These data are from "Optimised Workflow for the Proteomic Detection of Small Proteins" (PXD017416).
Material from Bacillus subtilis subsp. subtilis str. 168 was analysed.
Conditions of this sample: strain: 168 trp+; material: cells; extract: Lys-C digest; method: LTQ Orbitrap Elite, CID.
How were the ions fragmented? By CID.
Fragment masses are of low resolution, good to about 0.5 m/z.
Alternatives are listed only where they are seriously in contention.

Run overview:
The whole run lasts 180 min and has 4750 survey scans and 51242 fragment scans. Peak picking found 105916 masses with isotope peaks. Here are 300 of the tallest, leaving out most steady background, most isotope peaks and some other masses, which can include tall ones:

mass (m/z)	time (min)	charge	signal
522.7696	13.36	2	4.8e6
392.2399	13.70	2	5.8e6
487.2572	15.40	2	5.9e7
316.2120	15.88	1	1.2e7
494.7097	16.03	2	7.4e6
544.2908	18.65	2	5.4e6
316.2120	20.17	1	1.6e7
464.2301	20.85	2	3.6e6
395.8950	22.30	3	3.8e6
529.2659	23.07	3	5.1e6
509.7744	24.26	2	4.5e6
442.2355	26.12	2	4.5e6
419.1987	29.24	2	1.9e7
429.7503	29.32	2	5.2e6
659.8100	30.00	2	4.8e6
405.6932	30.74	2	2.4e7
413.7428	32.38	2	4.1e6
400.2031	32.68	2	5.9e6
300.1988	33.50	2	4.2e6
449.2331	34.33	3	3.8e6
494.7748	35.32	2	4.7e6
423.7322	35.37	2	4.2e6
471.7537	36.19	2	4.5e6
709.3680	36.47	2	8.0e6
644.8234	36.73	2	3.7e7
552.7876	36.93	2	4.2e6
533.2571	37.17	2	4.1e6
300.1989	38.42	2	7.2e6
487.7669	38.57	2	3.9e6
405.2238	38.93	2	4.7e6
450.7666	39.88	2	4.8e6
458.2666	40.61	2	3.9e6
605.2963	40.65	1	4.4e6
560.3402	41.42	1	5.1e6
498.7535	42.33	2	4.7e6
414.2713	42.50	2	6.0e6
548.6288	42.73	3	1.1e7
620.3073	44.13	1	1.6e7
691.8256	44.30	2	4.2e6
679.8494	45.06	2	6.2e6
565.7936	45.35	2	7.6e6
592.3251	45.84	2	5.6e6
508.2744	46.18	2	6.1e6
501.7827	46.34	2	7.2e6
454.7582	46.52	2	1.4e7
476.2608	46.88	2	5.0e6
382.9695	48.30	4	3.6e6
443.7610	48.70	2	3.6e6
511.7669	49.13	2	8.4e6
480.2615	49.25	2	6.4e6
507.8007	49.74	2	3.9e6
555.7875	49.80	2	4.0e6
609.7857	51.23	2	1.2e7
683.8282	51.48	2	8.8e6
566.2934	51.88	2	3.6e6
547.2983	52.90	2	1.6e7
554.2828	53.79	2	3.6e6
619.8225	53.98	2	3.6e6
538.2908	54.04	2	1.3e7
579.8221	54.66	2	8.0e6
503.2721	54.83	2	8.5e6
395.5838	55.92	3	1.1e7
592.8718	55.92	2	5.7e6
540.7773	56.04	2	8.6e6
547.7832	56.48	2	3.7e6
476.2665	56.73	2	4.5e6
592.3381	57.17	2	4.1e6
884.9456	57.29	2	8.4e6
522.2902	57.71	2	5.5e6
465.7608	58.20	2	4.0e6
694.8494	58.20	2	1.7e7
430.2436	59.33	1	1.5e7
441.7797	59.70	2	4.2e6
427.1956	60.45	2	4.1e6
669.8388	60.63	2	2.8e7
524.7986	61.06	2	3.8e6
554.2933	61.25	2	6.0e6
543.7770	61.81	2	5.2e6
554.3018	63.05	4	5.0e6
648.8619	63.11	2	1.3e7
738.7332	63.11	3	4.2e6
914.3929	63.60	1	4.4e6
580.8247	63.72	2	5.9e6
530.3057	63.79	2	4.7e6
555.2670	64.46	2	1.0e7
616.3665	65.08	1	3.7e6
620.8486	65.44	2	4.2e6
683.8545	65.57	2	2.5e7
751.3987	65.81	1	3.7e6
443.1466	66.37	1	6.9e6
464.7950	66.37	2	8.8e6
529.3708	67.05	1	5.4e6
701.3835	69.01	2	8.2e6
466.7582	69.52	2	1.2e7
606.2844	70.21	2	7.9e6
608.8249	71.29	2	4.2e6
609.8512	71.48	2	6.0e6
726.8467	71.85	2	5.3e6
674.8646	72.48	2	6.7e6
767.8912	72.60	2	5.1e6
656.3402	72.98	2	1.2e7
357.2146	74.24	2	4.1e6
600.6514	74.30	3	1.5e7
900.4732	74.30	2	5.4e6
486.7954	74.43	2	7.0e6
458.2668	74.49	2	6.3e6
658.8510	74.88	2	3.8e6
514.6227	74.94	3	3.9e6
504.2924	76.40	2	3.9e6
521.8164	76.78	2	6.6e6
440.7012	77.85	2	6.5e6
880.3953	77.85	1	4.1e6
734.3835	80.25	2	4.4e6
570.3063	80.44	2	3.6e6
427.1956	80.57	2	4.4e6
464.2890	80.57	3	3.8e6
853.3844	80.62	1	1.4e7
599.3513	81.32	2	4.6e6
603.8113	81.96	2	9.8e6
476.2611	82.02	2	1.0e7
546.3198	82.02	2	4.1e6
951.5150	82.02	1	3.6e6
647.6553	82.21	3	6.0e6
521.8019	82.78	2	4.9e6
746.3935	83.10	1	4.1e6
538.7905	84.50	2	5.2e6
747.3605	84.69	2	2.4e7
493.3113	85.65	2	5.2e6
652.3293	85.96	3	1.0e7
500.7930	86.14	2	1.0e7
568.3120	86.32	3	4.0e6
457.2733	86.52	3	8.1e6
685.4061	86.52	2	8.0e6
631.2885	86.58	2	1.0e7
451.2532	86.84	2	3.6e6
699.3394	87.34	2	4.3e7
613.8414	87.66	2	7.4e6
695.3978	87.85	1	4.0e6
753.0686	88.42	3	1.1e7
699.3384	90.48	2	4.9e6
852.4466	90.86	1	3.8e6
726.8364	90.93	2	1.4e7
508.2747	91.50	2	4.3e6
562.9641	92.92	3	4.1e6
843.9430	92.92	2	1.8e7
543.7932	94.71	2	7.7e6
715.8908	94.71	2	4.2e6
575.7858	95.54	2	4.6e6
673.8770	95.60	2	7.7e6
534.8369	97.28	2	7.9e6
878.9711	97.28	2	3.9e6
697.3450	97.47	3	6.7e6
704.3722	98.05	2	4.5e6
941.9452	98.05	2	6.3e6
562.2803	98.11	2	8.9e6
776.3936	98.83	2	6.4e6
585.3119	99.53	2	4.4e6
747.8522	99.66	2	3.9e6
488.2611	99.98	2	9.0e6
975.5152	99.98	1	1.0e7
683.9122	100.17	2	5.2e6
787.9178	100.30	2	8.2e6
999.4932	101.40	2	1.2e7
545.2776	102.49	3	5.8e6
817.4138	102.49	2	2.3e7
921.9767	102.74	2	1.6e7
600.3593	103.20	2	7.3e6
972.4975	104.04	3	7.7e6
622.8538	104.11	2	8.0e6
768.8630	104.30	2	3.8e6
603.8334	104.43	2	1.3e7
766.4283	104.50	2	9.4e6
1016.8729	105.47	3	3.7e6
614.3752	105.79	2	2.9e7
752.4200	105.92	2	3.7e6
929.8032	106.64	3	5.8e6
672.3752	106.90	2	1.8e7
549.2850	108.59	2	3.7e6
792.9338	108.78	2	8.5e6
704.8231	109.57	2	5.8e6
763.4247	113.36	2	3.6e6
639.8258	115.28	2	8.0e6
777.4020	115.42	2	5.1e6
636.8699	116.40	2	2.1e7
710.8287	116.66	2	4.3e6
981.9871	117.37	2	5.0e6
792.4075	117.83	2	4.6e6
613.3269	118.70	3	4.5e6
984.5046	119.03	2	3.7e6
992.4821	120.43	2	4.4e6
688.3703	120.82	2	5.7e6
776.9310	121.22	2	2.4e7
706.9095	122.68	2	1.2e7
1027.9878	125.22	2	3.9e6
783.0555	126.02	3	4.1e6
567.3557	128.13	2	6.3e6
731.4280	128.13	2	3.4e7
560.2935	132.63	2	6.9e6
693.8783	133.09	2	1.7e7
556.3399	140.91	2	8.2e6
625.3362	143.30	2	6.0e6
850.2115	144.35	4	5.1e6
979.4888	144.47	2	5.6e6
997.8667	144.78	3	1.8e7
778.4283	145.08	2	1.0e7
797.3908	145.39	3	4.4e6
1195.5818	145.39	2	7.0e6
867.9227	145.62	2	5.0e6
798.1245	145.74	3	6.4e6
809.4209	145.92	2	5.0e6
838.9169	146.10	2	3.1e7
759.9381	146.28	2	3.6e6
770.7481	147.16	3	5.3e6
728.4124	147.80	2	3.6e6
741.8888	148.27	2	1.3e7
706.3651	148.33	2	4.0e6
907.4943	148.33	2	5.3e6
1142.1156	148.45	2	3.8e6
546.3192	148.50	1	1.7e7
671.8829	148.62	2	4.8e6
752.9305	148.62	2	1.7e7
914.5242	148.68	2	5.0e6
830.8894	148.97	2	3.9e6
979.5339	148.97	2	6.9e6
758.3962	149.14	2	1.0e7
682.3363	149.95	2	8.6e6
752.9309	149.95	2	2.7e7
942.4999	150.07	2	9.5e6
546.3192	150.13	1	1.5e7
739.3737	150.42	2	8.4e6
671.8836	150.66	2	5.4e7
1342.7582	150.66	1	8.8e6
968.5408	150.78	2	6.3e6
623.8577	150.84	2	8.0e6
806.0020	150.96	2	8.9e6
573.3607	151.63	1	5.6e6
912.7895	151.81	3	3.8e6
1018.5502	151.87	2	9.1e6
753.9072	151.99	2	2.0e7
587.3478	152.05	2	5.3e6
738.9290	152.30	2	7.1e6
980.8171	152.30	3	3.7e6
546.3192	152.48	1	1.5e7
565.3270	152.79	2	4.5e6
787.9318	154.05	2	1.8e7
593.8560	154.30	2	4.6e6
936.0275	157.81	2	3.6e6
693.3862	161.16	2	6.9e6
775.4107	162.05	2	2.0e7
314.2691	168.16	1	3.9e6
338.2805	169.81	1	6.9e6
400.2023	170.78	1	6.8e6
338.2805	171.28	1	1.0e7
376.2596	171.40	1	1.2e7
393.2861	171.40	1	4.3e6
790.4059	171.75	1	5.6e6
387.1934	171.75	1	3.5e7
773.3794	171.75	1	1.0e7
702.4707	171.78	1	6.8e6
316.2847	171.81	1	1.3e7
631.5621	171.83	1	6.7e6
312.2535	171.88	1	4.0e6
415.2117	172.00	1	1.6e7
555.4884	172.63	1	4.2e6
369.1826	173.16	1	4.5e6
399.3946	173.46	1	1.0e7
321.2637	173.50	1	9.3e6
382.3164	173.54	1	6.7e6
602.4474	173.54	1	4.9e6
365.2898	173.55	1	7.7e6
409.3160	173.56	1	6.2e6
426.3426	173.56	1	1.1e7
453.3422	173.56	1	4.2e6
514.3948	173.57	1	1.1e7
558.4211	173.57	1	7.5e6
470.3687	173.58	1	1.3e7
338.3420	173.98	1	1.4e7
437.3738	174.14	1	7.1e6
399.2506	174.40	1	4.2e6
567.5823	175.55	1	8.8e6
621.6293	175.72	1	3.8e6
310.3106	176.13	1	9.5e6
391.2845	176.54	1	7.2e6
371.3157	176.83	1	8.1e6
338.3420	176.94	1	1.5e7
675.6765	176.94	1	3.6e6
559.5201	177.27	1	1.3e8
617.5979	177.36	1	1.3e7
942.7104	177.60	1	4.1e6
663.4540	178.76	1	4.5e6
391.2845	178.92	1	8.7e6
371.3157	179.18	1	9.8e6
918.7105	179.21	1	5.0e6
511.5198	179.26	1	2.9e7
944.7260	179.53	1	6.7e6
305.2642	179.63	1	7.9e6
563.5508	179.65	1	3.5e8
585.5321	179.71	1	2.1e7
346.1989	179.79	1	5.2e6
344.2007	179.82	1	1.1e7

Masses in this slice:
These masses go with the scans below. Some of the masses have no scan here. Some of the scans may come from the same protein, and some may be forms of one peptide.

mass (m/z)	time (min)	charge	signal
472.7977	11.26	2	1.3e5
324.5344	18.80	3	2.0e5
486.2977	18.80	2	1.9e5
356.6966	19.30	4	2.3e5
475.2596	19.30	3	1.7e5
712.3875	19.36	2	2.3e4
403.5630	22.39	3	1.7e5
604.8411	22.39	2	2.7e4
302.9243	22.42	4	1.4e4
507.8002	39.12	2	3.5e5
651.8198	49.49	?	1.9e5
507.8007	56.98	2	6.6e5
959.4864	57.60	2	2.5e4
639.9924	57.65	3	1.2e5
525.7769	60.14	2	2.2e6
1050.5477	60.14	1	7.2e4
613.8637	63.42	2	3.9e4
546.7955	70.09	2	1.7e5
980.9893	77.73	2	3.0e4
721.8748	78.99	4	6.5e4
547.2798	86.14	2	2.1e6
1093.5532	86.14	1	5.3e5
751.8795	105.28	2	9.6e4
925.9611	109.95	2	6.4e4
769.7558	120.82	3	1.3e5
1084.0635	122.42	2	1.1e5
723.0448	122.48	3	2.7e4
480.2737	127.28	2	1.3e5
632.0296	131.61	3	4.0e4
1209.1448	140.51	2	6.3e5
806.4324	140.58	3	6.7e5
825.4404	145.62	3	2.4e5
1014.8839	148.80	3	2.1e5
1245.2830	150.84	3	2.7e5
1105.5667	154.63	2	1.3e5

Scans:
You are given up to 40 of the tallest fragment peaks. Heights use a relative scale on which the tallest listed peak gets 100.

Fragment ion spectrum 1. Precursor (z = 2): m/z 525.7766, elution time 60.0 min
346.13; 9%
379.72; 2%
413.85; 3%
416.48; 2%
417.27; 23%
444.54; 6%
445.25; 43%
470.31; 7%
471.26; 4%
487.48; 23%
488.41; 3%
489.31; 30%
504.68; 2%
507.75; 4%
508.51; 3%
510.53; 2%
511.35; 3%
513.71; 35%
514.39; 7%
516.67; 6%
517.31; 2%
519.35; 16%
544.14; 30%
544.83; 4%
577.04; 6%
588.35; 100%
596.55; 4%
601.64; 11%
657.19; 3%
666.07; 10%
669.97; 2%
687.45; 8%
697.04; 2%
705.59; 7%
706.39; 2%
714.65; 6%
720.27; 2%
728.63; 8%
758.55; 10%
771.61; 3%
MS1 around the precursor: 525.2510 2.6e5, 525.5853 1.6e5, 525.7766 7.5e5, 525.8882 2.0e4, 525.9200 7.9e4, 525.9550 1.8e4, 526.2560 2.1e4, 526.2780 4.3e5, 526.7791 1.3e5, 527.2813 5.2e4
Candidate: EYAVVNLDK
Confidence: 0.98
Other possibilities: n/a
Source protein: Large ribosomal subunit protein uL15 (rplO, P19946)
Explained peaks:
346.13 → b3-H2O
445.25 → b4-H2O
489.31 → y4
544.14 → b5-H2O
588.35 → y5
687.45 → y6
758.55 → y7

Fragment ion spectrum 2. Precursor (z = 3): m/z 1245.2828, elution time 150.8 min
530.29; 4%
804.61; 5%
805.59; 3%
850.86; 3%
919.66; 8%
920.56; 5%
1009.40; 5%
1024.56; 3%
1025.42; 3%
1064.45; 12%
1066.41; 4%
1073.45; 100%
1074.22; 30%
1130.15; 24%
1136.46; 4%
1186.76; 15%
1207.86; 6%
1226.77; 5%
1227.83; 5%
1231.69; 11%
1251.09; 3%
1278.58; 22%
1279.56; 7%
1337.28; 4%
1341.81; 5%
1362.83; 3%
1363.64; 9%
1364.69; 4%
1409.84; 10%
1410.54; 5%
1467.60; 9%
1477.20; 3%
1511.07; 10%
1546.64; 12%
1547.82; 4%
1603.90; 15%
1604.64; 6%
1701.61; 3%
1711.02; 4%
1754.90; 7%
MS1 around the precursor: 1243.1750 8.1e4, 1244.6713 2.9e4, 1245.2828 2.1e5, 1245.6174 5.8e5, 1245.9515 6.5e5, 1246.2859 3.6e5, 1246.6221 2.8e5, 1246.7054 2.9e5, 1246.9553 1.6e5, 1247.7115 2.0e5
Candidate: (+43.01)-AISDVDASDFDALLIPGGFSPDLLRADDRPGEFAK
Confidence: 0.30
Other possibilities: another sequence or form 0.70
Source protein: Putative cysteine protease YraA (yraA, O06006), if the peptide is right
Explained peaks:
804.61 → y7
805.59 → y7 isotope
850.86 → y15 2+
919.66 → y8
920.56 → y8 isotope
1024.56 → y19 2+
1064.45 → b10
1073.45 → y20 2+
1278.58 → y24 2+
1341.81 → b26-H2O 2+
1363.64 → b13
1364.69 → b13 isotope
1701.61 → y32-H2O 2+

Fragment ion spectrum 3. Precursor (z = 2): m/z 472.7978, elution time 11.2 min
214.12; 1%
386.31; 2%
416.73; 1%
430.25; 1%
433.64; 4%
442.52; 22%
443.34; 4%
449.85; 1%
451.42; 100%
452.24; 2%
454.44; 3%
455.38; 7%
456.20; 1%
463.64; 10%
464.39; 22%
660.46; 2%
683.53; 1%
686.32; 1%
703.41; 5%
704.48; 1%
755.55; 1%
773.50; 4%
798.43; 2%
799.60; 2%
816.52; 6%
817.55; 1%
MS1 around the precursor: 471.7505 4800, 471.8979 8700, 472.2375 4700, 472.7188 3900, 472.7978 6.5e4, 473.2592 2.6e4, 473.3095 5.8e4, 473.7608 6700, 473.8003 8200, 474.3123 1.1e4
Candidate: K(+43.01)LTVKANK
Confidence: 0.35
Other possibilities: KLTVKANK(+43.01) 0.20; KLTVK(+43.01)ANK 0.20; (+43.01)-KLTVKANK 0.15
Source protein: Large ribosomal subunit protein uL15 (rplO, P19946)
Explained peaks for the first candidate:
463.64 → prec-H2O 2+
773.50 → y7

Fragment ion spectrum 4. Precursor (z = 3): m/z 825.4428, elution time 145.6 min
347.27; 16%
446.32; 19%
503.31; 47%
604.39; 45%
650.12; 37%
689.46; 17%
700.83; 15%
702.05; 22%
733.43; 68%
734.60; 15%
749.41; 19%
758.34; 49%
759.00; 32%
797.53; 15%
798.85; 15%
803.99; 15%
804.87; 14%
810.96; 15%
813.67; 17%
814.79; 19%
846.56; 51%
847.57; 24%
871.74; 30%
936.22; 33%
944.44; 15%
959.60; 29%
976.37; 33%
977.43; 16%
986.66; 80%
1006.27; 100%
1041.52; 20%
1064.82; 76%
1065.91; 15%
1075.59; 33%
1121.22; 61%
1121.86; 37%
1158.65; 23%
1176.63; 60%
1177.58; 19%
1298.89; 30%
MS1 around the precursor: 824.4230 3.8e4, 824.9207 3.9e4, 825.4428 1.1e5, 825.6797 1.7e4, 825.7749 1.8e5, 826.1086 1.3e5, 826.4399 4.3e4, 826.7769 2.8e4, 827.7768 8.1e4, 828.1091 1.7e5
Candidate: (+57.02)-LNGFAEGTEVTPELLLETGVISK
Confidence: 0.45
Other possibilities: LNGFAEGTE(+57.02)VTPELLLETGVISK 0.05; another sequence or form 0.50
Source protein: Large ribosomal subunit protein uL15 (rplO, P19946), if the peptide is right
Explained peaks for the first candidate:
347.27 → y3
446.32 → y4
503.31 → y5
604.39 → y6
650.12 → y12 2+
689.46 → b6
700.83 → y13 2+
702.05 → b13 2+
733.43 → y7
734.60 → y7 isotope
749.41 → b14-H2O 2+
758.34 → b14 2+
814.79 → y15 2+ or b15 2+
846.56 → y8
847.57 → y8 isotope
871.74 → b16 2+
936.22 → b17 2+
959.60 → y9
976.37 → b9
977.43 → b9 isotope
986.66 → b18 2+
1006.27 → b19-H2O 2+
1064.82 → b20 2+
1075.59 → b10
1121.22 → b21 2+
1158.65 → b11-H2O
1176.63 → b11
1177.58 → b11 isotope
1298.89 → y12

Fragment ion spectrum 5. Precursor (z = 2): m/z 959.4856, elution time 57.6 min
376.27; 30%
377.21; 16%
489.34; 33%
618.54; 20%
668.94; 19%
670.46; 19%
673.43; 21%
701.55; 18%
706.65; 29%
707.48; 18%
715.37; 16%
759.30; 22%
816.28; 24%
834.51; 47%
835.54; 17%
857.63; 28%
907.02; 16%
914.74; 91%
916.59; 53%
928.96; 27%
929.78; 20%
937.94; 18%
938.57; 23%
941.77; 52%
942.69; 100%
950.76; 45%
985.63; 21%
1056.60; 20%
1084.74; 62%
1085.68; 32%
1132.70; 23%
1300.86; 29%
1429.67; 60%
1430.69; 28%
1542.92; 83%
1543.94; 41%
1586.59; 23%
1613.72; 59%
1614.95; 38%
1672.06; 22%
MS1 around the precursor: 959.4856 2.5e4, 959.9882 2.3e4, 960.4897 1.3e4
Candidate: SNNSNRLAQVSEEIAGTK
Confidence: 0.99
Other possibilities: n/a
Source protein: 4-hydroxy-3-methylbut-2-enyl diphosphate reductase (ispH, P54473)
Explained peaks:
376.27 → y4
489.34 → y5
618.54 → y6
673.43 → b6
701.55 → y13 2+
715.37 → b13 2+
834.51 → y8
835.54 → y8 isotope
857.63 → b8
907.02 → y17-H2O 2+
950.76 → prec-H2O 2+
985.63 → b9
1056.60 → a10
1084.74 → b10
1085.68 → b10 isotope
1132.70 → y11
1300.86 → b12
1429.67 → b13
1430.69 → b13 isotope
1542.92 → b14
1543.94 → b14 isotope
1613.72 → b15

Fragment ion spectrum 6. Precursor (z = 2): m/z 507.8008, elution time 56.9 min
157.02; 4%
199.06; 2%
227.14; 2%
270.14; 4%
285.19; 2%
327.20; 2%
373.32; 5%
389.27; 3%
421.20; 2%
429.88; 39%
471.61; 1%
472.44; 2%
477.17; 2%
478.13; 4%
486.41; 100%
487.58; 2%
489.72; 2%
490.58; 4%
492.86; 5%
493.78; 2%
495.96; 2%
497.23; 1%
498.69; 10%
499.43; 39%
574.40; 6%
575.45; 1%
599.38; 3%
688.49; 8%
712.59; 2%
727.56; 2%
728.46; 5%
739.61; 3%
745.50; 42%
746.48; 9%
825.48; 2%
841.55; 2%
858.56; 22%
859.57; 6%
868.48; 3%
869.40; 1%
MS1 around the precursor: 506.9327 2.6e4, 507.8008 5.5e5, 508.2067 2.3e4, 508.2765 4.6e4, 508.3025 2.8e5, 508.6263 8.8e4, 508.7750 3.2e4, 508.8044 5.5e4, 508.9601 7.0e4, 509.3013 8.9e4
Candidate: (+43.01)-ILGNGKLEK
Confidence: 0.75
Other possibilities: another sequence or form 0.25
Source protein: Large ribosomal subunit protein uL15 (rplO, P19946), if the peptide is right
Explained peaks:
157.02 → b1
270.14 → b2
327.20 → b3
373.32 → y7 2+
389.27 → y3
429.88 → y8 2+
498.69 → prec-H2O 2+
574.40 → y5
575.45 → y5 isotope
688.49 → y6
728.46 → y7-NH3
739.61 → b7
745.50 → y7
746.48 → y7 isotope
841.55 → y8-NH3
858.56 → y8
859.57 → y8 isotope
868.48 → b8
869.40 → b8 isotope

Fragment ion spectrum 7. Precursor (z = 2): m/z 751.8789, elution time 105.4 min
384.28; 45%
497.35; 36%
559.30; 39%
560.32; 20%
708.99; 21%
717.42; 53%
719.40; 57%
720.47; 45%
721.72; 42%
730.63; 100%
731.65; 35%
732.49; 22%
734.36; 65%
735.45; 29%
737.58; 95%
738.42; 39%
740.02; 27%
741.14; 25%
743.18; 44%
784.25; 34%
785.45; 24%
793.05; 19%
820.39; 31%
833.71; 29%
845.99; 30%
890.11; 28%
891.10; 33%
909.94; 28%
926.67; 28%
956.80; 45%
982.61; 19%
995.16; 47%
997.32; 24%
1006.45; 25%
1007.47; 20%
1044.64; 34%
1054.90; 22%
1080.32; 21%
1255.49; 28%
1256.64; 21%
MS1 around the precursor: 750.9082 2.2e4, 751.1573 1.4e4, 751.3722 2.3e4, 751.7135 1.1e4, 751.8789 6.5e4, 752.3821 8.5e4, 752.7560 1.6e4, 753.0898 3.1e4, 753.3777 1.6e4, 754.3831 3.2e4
Candidate: (+43.01)-GLVAIDATC(+57.02)PDVTK
Confidence: 0.85
Other possibilities: another sequence or form 0.15
Source protein: 4-hydroxy-3-methylbut-2-enyl diphosphate reductase (ispH, P54473)
Explained peaks:
384.28 → b4
497.35 → b5
559.30 → y5
719.40 → y6
743.18 → prec-H2O 2+
784.25 → b8
820.39 → y7
1006.45 → y9
1007.47 → y9 isotope
1255.49 → b12
1256.64 → b12 isotope

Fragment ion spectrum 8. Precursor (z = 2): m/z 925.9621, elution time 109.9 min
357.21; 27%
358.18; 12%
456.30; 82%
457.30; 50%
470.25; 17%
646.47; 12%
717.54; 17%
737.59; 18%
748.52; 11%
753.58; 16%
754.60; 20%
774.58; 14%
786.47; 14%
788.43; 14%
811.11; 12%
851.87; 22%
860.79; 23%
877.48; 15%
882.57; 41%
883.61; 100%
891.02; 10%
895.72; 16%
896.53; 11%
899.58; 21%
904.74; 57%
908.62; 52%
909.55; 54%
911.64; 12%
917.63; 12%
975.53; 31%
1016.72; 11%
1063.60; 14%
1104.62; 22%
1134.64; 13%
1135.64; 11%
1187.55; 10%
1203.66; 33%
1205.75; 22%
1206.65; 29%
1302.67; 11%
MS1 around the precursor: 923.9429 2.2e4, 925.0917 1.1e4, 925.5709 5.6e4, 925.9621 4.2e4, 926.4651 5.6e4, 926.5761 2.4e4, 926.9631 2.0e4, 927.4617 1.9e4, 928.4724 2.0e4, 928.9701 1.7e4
Candidate: (+43.01)-FSASAKEAVEAAGGTAEVI
Confidence: 0.35
Other possibilities: another sequence or form 0.65
Source protein: Large ribosomal subunit protein uL15 (rplO, P19946), if the peptide is right
Explained peaks:
646.47 → y7
717.54 → y8
788.43 → y9
811.11 → b17 2+
860.79 → b18 2+
899.58 → y10-H2O
1016.72 → y11
1063.60 → b10
1134.64 → b11
1135.64 → b11 isotope
1187.55 → b12-H2O
1205.75 → b12
1302.67 → b14-NH3

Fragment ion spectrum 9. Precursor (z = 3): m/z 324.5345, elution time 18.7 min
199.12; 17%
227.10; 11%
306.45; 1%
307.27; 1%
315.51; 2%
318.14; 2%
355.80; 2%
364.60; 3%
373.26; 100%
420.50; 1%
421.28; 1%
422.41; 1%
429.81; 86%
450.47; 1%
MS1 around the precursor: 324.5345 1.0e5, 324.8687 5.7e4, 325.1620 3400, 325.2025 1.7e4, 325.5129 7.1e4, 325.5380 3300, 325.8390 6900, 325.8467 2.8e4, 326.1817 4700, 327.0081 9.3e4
Candidate: ILGNGKLEK
Confidence: 0.90
Other possibilities: n/a
Source protein: Large ribosomal subunit protein uL15 (rplO, P19946)
Explained peaks:
199.12 → a2
227.10 → b2
373.26 → y7 2+
429.81 → y8 2+

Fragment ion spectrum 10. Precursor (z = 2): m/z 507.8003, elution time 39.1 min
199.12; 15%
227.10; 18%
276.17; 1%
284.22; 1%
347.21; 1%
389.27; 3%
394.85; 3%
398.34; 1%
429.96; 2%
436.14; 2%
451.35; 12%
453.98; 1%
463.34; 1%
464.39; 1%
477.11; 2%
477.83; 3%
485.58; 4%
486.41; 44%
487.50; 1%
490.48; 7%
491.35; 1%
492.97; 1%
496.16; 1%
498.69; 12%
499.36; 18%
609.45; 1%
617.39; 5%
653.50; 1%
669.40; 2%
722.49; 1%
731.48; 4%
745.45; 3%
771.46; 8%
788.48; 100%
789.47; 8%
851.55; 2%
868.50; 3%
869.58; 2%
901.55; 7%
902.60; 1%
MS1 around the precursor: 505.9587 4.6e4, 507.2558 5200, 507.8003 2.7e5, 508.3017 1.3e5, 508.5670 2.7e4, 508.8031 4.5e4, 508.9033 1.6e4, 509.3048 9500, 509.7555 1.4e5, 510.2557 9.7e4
Compared with scan 9, this peptide measures about 43.00 Da heavier. The peaks in common include that scan's b2. Moved by the same mass, divided by the ion's charge: that scan's y7 2+ to 394.85, y8 2+ to 451.35.
Candidate: ILGNGK(+43.01)LEK
Confidence: 0.85
Other possibilities: another sequence or form 0.15
Source protein: Large ribosomal subunit protein uL15 (rplO, P19946)
Explained peaks:
199.12 → a2
227.10 → b2
276.17 → y2
389.27 → y3
394.85 → y7 2+
451.35 → y8 2+
498.69 → prec-H2O 2+
617.39 → y5
731.48 → y6
771.46 → y7-NH3
788.48 → y7
789.47 → y7 isotope
868.50 → b8
869.58 → b8 isotope
901.55 → y8
902.60 → y8 isotope

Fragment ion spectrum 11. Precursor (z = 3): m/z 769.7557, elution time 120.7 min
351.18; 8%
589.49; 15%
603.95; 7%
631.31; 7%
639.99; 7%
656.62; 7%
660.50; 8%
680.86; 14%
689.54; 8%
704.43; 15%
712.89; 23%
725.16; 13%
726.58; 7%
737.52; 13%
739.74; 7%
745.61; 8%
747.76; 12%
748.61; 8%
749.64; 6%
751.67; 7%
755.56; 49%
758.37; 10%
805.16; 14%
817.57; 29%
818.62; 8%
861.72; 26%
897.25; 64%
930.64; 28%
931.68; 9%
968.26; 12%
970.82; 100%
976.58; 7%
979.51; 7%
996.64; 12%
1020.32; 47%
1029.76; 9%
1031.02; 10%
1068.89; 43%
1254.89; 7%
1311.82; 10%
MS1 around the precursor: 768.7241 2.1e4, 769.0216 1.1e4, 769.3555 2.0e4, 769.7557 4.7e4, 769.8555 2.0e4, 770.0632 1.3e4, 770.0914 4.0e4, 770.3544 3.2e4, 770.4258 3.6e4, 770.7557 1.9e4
Candidate: (+43.01)-KPVFAIC(+57.02)HGPQVLIDTDLLK
Confidence: 0.70
Other possibilities: K(+43.01)PVFAIC(+57.02)HGPQVLIDTDLLK 0.20
Source protein: Putative cysteine protease YraA (yraA, O06006)
Explained peaks for the first candidate:
589.49 → y5
639.99 → b11 2+
656.62 → y12 2+
689.54 → b12 2+
704.43 → y6
712.89 → y19 3+
725.16 → y13 2+
805.16 → y14 2+
817.57 → y7
818.62 → y7 isotope
861.72 → y15 2+
897.25 → y16 2+
930.64 → y8
931.68 → y8 isotope
968.26 → b17 2+
970.82 → y17 2+
979.51 → b8-NH3
996.64 → b8
1020.32 → y18 2+
1029.76 → y9
1068.89 → y19 2+
1254.89 → y11
1311.82 → y12

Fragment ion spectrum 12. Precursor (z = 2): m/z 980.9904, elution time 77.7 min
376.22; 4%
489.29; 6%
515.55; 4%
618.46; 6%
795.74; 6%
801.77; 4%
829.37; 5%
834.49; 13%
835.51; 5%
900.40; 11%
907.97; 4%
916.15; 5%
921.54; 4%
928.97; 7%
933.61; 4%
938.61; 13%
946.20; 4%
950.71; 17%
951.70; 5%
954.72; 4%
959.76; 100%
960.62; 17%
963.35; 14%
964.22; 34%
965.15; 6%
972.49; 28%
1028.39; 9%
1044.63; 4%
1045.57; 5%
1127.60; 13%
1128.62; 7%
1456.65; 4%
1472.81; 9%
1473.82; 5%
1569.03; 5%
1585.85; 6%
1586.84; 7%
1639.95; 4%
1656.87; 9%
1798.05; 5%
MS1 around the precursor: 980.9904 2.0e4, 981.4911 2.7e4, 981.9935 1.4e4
Compared with scan 5, the neutral mass is about 43.01 Da heavier. Recurring here: that scan's y4, y5, y6 and y8. Shifted by that mass: that scan's b8 to 900.40, b9 to 1028.39, b10 to 1127.60, b13 to 1472.81, b15 to 1656.87.
Candidate: (+43.01)-SNNSNRLAQVSEEIAGTK
Confidence: 0.85
Other possibilities: another sequence or form 0.15
Source protein: 4-hydroxy-3-methylbut-2-enyl diphosphate reductase (ispH, P54473)
Explained peaks:
376.22 → y4
489.29 → y5
618.46 → y6
829.37 → b7
834.49 → y8
835.51 → y8 isotope
900.40 → b8
916.15 → y17 2+
933.61 → y9
1028.39 → b9
1044.63 → y10-NH3
1127.60 → b10
1128.62 → b10 isotope
1472.81 → b13
1473.82 → b13 isotope
1639.95 → b15-NH3
1656.87 → b15
1798.05 → b17-NH3

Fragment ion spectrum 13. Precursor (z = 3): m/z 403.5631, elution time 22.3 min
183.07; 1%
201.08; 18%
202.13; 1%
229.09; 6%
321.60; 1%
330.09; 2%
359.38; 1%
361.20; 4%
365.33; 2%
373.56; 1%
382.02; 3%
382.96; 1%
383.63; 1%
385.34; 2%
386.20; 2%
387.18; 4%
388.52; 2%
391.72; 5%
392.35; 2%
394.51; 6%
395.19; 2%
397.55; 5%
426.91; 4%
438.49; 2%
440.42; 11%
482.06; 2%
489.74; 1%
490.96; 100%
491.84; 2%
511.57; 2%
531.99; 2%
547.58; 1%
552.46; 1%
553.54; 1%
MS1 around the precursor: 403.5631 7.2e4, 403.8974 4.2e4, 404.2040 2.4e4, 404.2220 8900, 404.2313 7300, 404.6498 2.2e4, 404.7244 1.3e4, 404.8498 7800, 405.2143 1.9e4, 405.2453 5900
Candidate: DITGYRSIRK
Confidence: 0.99
Other possibilities: n/a
Source protein: Putative cysteine protease YraA (yraA, O06006)
Explained peaks:
201.08 → a2
229.09 → b2
387.18 → b4
440.42 → y7 2+
490.96 → y8 2+
531.99 → b9 2+

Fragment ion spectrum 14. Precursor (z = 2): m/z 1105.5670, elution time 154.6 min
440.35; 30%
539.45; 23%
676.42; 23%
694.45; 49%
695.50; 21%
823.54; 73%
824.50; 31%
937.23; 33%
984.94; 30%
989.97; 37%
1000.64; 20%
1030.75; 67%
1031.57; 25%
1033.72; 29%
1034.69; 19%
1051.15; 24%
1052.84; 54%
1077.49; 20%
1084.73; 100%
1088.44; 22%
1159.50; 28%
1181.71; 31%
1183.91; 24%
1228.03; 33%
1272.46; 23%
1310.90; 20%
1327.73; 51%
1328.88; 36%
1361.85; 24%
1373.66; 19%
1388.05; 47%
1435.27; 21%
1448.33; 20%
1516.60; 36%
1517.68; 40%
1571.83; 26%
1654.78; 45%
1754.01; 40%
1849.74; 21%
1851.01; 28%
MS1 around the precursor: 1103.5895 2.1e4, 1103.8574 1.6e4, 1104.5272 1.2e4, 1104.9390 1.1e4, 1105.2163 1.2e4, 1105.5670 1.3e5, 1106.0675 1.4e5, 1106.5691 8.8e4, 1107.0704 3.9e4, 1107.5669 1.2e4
Candidate: (+43.01)-IAVLVTDQFEDIEYTSPVK
Confidence: 0.40
Other possibilities: another sequence or form 0.60
Source protein: Putative cysteine protease YraA (yraA, O06006), if the peptide is right
Explained peaks:
440.35 → b4
539.45 → b5
676.42 → y6-H2O
694.45 → y6
695.50 → y6 isotope
823.54 → y7
824.50 → y7 isotope
1030.75 → b9
1031.57 → b9 isotope
1033.72 → y9-H2O
1034.69 → y9-H2O isotope
1159.50 → b10
1327.73 → y11
1328.88 → y11 isotope
1516.60 → b13
1517.68 → b13 isotope
1851.01 → b16-NH3

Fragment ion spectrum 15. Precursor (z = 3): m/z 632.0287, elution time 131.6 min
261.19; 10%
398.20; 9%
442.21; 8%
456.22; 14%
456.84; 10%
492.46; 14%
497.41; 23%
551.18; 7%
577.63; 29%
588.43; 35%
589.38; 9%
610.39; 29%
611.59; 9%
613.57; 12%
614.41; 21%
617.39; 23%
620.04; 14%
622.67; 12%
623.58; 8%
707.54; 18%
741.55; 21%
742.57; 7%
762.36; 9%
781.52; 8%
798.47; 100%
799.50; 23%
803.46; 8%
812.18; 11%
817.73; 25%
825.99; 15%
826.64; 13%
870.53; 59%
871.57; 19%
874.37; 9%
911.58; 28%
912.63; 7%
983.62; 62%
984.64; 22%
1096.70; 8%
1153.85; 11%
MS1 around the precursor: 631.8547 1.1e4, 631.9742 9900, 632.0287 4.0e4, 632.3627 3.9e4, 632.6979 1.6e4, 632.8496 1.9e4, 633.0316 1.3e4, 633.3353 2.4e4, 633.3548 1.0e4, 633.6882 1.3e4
Candidate: (+43.01)-SLPRPIYILGMIVHNK
Confidence: 0.85
Other possibilities: another sequence or form 0.15
Source protein: 4-hydroxy-3-methylbut-2-enyl diphosphate reductase (ispH, P54473)
Explained peaks:
261.19 → y2
398.20 → y3
456.22 → y8 2+
492.46 → b8 2+
497.41 → y4 or b4
551.18 → y14 3+
577.63 → b10 2+
588.43 → y15 3+
610.39 → y5
611.59 → y5 isotope
707.54 → b6
741.55 → y6
742.57 → y6 isotope
781.52 → y7-NH3
798.47 → y7
799.50 → y7 isotope
817.73 → b14 2+
825.99 → y14 2+
870.53 → b7
871.57 → b7 isotope
911.58 → y8
912.63 → y8 isotope
983.62 → b8
984.64 → b8 isotope
1096.70 → b9
1153.85 → b10

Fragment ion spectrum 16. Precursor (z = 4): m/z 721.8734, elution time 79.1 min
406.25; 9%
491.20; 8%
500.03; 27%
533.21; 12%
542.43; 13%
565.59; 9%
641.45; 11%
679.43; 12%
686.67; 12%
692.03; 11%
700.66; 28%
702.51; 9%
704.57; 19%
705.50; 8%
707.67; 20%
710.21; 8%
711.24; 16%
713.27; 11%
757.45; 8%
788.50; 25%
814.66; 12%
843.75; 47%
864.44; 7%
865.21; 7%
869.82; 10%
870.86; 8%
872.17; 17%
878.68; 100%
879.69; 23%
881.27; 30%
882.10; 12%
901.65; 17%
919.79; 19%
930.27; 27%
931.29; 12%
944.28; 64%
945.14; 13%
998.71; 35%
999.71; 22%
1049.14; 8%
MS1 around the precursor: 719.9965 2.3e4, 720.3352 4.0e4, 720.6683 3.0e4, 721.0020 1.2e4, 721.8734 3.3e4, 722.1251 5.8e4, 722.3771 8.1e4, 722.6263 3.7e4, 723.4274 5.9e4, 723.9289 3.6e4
Candidate: (+43.01)-GQNARSGGGVRPGFEGGQMPLFQRLPK
Confidence: 0.25
Other possibilities: another sequence or form 0.75
Source protein: Large ribosomal subunit protein uL15 (rplO, P19946), if the peptide is right
Explained peaks:
542.43 → b11 2+ or a5
565.59 → y9 2+
641.45 → y5
686.67 → y12 2+ or y18 3+
757.45 → b15 2+
788.50 → y6
814.66 → b17 2+
843.75 → b24 3+
878.68 → b18 2+
901.65 → y7 or y16 2+
944.28 → b19 2+
998.71 → y8
999.71 → y8 isotope

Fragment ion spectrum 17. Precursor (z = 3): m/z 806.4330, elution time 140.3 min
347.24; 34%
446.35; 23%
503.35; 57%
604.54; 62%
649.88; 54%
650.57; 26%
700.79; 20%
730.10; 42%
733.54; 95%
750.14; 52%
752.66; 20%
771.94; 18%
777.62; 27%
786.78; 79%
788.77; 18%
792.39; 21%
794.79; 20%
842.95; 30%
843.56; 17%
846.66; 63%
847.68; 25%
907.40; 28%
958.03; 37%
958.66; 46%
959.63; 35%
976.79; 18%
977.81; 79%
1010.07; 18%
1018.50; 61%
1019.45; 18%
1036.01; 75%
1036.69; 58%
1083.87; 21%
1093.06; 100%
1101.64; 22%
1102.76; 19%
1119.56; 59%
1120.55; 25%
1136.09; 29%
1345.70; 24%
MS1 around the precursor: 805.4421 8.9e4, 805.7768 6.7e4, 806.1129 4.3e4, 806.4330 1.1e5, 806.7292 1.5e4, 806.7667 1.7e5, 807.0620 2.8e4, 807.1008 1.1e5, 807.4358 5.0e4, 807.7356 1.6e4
Candidate: LNGFAEGTEVTPELLLETGVISK
Confidence: 0.99
Other possibilities: n/a
Source protein: Large ribosomal subunit protein uL15 (rplO, P19946)
Explained peaks:
347.24 → y3
446.35 → y4
503.35 → y5 or b5
604.54 → y6
649.88 → y12 2+
700.79 → y13 2+
730.10 → b14 2+
733.54 → y7
750.14 → y14 2+
777.62 → b15-H2O 2+
786.78 → b15 2+
842.95 → b16 2+
846.66 → y8
847.68 → y8 isotope
907.40 → b17 2+
958.03 → y18 2+ or b18 2+
959.63 → y9
977.81 → b19-H2O 2+
1018.50 → b10
1019.45 → b10 isotope
1036.01 → b20 2+
1083.87 → b21-H2O 2+
1093.06 → b21 2+
1101.64 → b11-H2O
1102.76 → b11-H2O isotope
1119.56 → b11
1120.55 → b11 isotope
1136.09 → b22 2+
1345.70 → b13

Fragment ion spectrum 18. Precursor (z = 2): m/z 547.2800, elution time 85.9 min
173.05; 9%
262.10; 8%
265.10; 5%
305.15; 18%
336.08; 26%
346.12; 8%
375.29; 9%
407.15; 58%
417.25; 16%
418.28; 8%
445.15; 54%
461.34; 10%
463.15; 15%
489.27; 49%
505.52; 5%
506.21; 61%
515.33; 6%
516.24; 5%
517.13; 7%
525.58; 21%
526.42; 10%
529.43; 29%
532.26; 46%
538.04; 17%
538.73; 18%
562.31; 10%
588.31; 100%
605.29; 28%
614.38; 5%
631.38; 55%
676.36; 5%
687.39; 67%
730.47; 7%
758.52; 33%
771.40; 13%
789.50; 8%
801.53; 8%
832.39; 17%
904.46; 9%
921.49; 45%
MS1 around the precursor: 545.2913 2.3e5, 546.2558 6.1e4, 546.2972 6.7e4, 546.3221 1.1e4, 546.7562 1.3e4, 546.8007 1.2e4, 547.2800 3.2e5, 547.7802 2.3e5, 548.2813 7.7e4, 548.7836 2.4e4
Relative to scan 1, the neutral mass is about 43.01 Da heavier. The peaks in common include that scan's y4, y5, y6 and y7.
Candidate: (+43.01)-EYAVVNLDK
Confidence: 0.90
Other possibilities: n/a
Source protein: Large ribosomal subunit protein uL15 (rplO, P19946)
Explained peaks:
173.05 → b1
262.10 → y2
336.08 → b2
375.29 → y3
407.15 → b3
461.34 → y8 2+
489.27 → y4
506.21 → b4
588.31 → y5
605.29 → b5
687.39 → y6
758.52 → y7
832.39 → b7
904.46 → y8-NH3
921.49 → y8

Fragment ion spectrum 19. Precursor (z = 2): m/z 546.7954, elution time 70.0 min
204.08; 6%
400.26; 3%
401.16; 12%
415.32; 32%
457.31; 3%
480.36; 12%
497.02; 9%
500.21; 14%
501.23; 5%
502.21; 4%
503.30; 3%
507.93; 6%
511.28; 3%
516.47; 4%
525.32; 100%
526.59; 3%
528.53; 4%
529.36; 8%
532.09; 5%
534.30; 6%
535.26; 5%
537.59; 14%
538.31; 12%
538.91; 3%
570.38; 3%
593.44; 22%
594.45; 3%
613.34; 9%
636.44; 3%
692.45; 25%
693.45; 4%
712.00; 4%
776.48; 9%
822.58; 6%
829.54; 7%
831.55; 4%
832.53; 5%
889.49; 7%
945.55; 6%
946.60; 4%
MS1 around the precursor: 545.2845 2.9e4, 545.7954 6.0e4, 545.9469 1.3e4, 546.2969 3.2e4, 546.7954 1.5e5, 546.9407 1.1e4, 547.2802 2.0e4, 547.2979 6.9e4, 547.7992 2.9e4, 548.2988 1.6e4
Candidate: (+43.01)-GYHVIYIGK
Confidence: 0.85
Other possibilities: another sequence or form 0.15
Source protein: 4-hydroxy-3-methylbut-2-enyl diphosphate reductase (ispH, P54473)
Explained peaks:
204.08 → y2
401.16 → b3
415.32 → y7 2+
480.36 → y4
497.02 → y8 2+
500.21 → b4
501.23 → b4 isotope
537.59 → prec-H2O 2+
593.44 → y5
594.45 → y5 isotope
613.34 → b5
692.45 → y6
693.45 → y6 isotope
776.48 → b6
829.54 → y7
889.49 → b7

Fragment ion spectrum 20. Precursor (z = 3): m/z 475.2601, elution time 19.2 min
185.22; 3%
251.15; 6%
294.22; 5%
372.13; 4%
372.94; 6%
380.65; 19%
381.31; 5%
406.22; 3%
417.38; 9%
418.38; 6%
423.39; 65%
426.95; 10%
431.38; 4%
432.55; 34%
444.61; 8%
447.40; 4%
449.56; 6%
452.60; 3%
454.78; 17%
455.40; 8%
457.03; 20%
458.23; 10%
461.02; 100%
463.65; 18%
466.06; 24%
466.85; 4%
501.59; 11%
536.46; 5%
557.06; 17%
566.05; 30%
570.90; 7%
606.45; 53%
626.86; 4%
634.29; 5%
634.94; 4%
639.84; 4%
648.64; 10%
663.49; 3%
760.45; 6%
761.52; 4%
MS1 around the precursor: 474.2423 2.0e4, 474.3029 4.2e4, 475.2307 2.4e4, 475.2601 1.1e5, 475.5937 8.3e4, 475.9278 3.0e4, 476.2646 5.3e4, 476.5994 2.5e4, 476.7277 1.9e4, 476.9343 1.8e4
Candidate: (+43.01)-LHELKPSEGSRK
Confidence: 0.90
Other possibilities: n/a
Source protein: Large ribosomal subunit protein uL15 (rplO, P19946)
Explained peaks:
294.22 → b2
380.65 → y7 2+
423.39 → y11 3+ or b3
426.95 → b11 3+
444.61 → y8 2+
447.40 → y4
501.59 → y9 2+
536.46 → b4
557.06 → y10-H2O 2+
566.05 → y10 2+
634.29 → y11 2+
663.49 → y6
760.45 → y7

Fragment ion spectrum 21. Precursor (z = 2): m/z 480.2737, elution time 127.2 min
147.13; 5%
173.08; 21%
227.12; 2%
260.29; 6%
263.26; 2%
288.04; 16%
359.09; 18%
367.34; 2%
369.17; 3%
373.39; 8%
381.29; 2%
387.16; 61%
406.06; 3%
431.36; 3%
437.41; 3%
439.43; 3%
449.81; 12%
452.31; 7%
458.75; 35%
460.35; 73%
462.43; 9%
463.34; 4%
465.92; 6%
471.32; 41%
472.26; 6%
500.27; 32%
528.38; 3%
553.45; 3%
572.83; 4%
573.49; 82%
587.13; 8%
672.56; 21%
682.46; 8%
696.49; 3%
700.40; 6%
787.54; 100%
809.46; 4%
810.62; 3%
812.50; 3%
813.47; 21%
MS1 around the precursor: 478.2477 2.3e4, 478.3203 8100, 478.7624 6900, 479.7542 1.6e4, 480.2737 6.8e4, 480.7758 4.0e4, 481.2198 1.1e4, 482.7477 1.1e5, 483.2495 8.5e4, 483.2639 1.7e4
Candidate: EGEALISIK
Confidence: 0.50
Other possibilities: another sequence or form 0.50
Source protein: Polyketide synthase dehydratase domain-containing protein (J5227_22095, A0A8I2B7H6), if the peptide is right
Explained peaks:
147.13 → y1
260.29 → y2
288.04 → a3
359.09 → a4
369.17 → b4-H2O
387.16 → b4
460.35 → y4
471.32 → prec-H2O 2+
500.27 → b5
573.49 → y5
682.46 → b7-H2O
700.40 → b7
812.50 → y8-H2O
813.47 → b8

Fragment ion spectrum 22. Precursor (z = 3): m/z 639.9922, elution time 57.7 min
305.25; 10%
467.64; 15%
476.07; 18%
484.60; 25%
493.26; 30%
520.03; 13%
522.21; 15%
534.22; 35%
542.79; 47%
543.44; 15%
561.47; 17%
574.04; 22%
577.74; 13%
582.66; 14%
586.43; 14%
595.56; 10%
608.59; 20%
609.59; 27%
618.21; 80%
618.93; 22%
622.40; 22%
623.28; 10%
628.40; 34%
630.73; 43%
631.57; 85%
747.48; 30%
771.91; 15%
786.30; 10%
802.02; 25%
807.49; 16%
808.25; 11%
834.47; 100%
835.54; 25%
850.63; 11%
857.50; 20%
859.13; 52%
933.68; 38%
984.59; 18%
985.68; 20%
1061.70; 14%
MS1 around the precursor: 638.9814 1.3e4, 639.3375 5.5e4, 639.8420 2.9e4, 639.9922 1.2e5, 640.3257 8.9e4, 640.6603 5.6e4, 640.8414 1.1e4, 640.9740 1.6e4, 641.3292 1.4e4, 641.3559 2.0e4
The same neutral mass as scan 5, at another charge and at about the same time. The peaks in common include scan 5's b8, b9, y6 and y8.
Candidate: SNNSNRLAQVSEEIAGTK
Confidence: 0.99
Other possibilities: n/a
Source protein: 4-hydroxy-3-methylbut-2-enyl diphosphate reductase (ispH, P54473)
Explained peaks:
305.25 → y3
467.64 → y9 2+
493.26 → b9 2+
542.79 → b10 2+
586.43 → b11 2+
618.21 → y6
747.48 → y7
771.91 → b14 2+
786.30 → b7
802.02 → y15 2+
807.49 → b15 2+
834.47 → y8
835.54 → y8 isotope
857.50 → b8
859.13 → y16 2+
933.68 → y9
985.68 → b9
1061.70 → y10

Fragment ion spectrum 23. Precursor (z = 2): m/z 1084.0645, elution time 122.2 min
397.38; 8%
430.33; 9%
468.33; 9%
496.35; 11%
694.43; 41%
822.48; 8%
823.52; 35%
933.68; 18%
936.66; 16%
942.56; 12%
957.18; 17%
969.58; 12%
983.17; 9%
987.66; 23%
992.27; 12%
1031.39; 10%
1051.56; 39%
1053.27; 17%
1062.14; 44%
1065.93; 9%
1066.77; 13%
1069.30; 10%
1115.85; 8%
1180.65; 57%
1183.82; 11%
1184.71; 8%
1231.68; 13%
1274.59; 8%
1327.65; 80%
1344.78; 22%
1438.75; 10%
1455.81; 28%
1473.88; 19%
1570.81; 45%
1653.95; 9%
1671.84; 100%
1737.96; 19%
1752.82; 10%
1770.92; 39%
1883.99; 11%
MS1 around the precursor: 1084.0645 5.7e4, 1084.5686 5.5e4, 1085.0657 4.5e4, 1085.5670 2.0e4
Candidate: IAVLVTDQFEDIEYTSPVK
Confidence: 0.99
Other possibilities: n/a
Source protein: Putative cysteine protease YraA (yraA, O06006)
Explained peaks:
397.38 → b4
430.33 → y4
468.33 → a5
496.35 → b5
694.43 → y6
822.48 → b8-H2O
823.52 → y7
933.68 → y16-H2O 2+
936.66 → y8
942.56 → y16 2+
969.58 → b9-H2O
983.17 → y17-H2O 2+
987.66 → b9
992.27 → y17 2+
1051.56 → y9
1180.65 → y10
1231.68 → b11
1327.65 → y11
1344.78 → b12
1438.75 → y12-NH3
1455.81 → y12
1473.88 → b13
1570.81 → y13
1671.84 → y14
1737.96 → b15
1752.82 → y15-H2O
1770.92 → y15
1883.99 → y16

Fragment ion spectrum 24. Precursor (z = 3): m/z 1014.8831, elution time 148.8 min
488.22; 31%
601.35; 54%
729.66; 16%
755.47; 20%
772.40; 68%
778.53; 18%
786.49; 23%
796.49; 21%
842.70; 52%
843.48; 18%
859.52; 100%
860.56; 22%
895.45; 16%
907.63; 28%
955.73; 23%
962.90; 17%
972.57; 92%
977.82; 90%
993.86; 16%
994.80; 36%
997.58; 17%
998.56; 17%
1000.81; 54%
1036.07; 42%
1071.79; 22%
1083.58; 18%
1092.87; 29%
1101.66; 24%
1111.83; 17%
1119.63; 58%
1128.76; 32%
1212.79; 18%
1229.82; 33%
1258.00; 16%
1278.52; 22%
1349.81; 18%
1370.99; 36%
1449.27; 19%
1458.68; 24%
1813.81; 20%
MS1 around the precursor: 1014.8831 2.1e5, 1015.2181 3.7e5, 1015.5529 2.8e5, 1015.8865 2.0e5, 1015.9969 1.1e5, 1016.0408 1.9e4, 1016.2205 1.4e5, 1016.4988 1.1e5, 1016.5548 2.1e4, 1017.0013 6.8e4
Candidate: LNGFAEGTEVTPELLLETGVISK(+43.01)LNAGVK
Confidence: 0.40
Other possibilities: another sequence or form 0.60
Source protein: Large ribosomal subunit protein uL15 (rplO, P19946), if the peptide is right
Explained peaks:
488.22 → y5
601.35 → y6
729.66 → b14 2+
755.47 → y7-NH3
772.40 → y7
786.49 → b15 2+
842.70 → b16 2+
859.52 → y8
860.56 → y8 isotope
907.63 → b17 2+
962.90 → y18 2+
972.57 → y9
1036.07 → b20 2+
1071.79 → y10
1083.58 → b21-H2O 2+
1092.87 → b21 2+
1119.63 → b11
1128.76 → y11
1212.79 → b23-H2O 2+ or y12-NH3
1229.82 → y12
1278.52 → b24 2+
1370.99 → b26 2+
1458.68 → b14
1813.81 → b17

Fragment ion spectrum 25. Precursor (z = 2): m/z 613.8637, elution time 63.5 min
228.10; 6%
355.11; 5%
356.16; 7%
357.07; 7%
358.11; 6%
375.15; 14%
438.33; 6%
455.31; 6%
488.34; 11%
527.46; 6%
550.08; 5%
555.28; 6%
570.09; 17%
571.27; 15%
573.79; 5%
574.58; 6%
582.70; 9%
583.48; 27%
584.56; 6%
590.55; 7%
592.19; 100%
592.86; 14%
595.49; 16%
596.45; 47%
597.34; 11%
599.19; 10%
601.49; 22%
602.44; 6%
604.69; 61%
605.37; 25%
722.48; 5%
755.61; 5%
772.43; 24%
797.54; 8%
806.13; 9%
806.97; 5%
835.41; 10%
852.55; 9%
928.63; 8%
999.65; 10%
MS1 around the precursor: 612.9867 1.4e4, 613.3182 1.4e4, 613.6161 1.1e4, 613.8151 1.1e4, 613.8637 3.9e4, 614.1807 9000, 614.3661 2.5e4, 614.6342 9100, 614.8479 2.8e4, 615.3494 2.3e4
Candidate: LNAGVK(+43.01)ILGNGK
Confidence: 0.90
Other possibilities: n/a
Source protein: Large ribosomal subunit protein uL15 (rplO, P19946)
Explained peaks:
228.10 → b2
356.16 → b4
375.15 → y4
438.33 → b5-NH3
455.31 → b5
488.34 → y5
601.49 → y6
602.44 → y6 isotope
604.69 → prec-H2O 2+
722.48 → b7-NH3
755.61 → y7-NH3
772.43 → y7
835.41 → b8-NH3
852.55 → b8
928.63 → y9
999.65 → y10

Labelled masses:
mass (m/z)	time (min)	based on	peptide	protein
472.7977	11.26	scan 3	K(+43.01)LTVKANK (site uncertain)	rplO
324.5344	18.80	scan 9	ILGNGKLEK	rplO
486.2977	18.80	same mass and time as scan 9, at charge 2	ILGNGKLEK	rplO
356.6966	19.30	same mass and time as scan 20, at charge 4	(+43.01)-LHELKPSEGSRK	rplO
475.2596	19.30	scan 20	(+43.01)-LHELKPSEGSRK	rplO
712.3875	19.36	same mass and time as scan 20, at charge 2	(+43.01)-LHELKPSEGSRK	rplO
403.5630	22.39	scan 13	DITGYRSIRK	yraA
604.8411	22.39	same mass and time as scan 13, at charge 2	DITGYRSIRK	yraA
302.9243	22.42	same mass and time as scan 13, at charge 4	DITGYRSIRK	yraA
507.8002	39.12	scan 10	ILGNGK(+43.01)LEK	rplO
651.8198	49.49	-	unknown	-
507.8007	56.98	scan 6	(+43.01)-ILGNGKLEK (uncertain)	rplO, if the peptide is right
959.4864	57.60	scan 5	SNNSNRLAQVSEEIAGTK	ispH
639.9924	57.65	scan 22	SNNSNRLAQVSEEIAGTK	ispH
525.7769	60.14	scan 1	EYAVVNLDK	rplO
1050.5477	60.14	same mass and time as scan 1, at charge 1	EYAVVNLDK	rplO
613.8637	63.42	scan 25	LNAGVK(+43.01)ILGNGK	rplO
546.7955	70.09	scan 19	(+43.01)-GYHVIYIGK	ispH
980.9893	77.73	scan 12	(+43.01)-SNNSNRLAQVSEEIAGTK	ispH
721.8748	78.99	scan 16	(+43.01)-GQNARSGGGVRPGFEGGQMPLFQRLPK (only a guess)	rplO, if the peptide is right
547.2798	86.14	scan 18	(+43.01)-EYAVVNLDK	rplO
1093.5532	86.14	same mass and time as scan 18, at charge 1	(+43.01)-EYAVVNLDK	rplO
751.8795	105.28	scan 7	(+43.01)-GLVAIDATC(+57.02)PDVTK	ispH
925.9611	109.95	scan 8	(+43.01)-FSASAKEAVEAAGGTAEVI (only a guess)	rplO, if the peptide is right
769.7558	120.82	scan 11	(+43.01)-KPVFAIC(+57.02)HGPQVLIDTDLLK (site uncertain)	yraA
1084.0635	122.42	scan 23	IAVLVTDQFEDIEYTSPVK	yraA
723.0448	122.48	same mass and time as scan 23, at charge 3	IAVLVTDQFEDIEYTSPVK	yraA
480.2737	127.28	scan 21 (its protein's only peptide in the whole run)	EGEALISIK (only a guess)	Polyketide synthase dehydratase domain-containing protein (A0A8I2B7H6), if the peptide is right (rests on one peptide)
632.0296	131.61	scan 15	(+43.01)-SLPRPIYILGMIVHNK	ispH
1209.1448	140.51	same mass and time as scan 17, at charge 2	LNGFAEGTEVTPELLLETGVISK	rplO
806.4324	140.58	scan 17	LNGFAEGTEVTPELLLETGVISK	rplO
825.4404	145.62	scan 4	(+57.02)-LNGFAEGTEVTPELLLETGVISK (only a guess)	rplO, if the peptide is right
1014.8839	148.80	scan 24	LNGFAEGTEVTPELLLETGVISK(+43.01)LNAGVK (only a guess)	rplO, if the peptide is right
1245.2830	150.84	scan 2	(+43.01)-AISDVDASDFDALLIPGGFSPDLLRADDRPGEFAK (only a guess)	yraA, if the peptide is right
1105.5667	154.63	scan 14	(+43.01)-IAVLVTDQFEDIEYTSPVK (only a guess)	yraA, if the peptide is right

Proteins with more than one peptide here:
- Scans 1, 3, 9, 10, 17, 18, 20 and 25: 6 peptides of Large ribosomal subunit protein uL15 (rplO, P19946). These scans cover residues 3-14 and 73-127 of its 146 residues. Scans 4, 6, 8, 16 and 24 may belong here too.
- Scans 5, 7, 12, 15, 19 and 22: 4 peptides of 4-hydroxy-3-methylbut-2-enyl diphosphate reductase (ispH, P54473). These scans cover residues 30-45, 95-108, 120-128 and 226-243 of its 314 residues.
- Scans 11, 13 and 23: 3 peptides of Putative cysteine protease YraA (yraA, O06006). These scans cover residues 5-23, 97-116 and 119-128 of its 169 residues. Scans 2 and 14 may belong here too.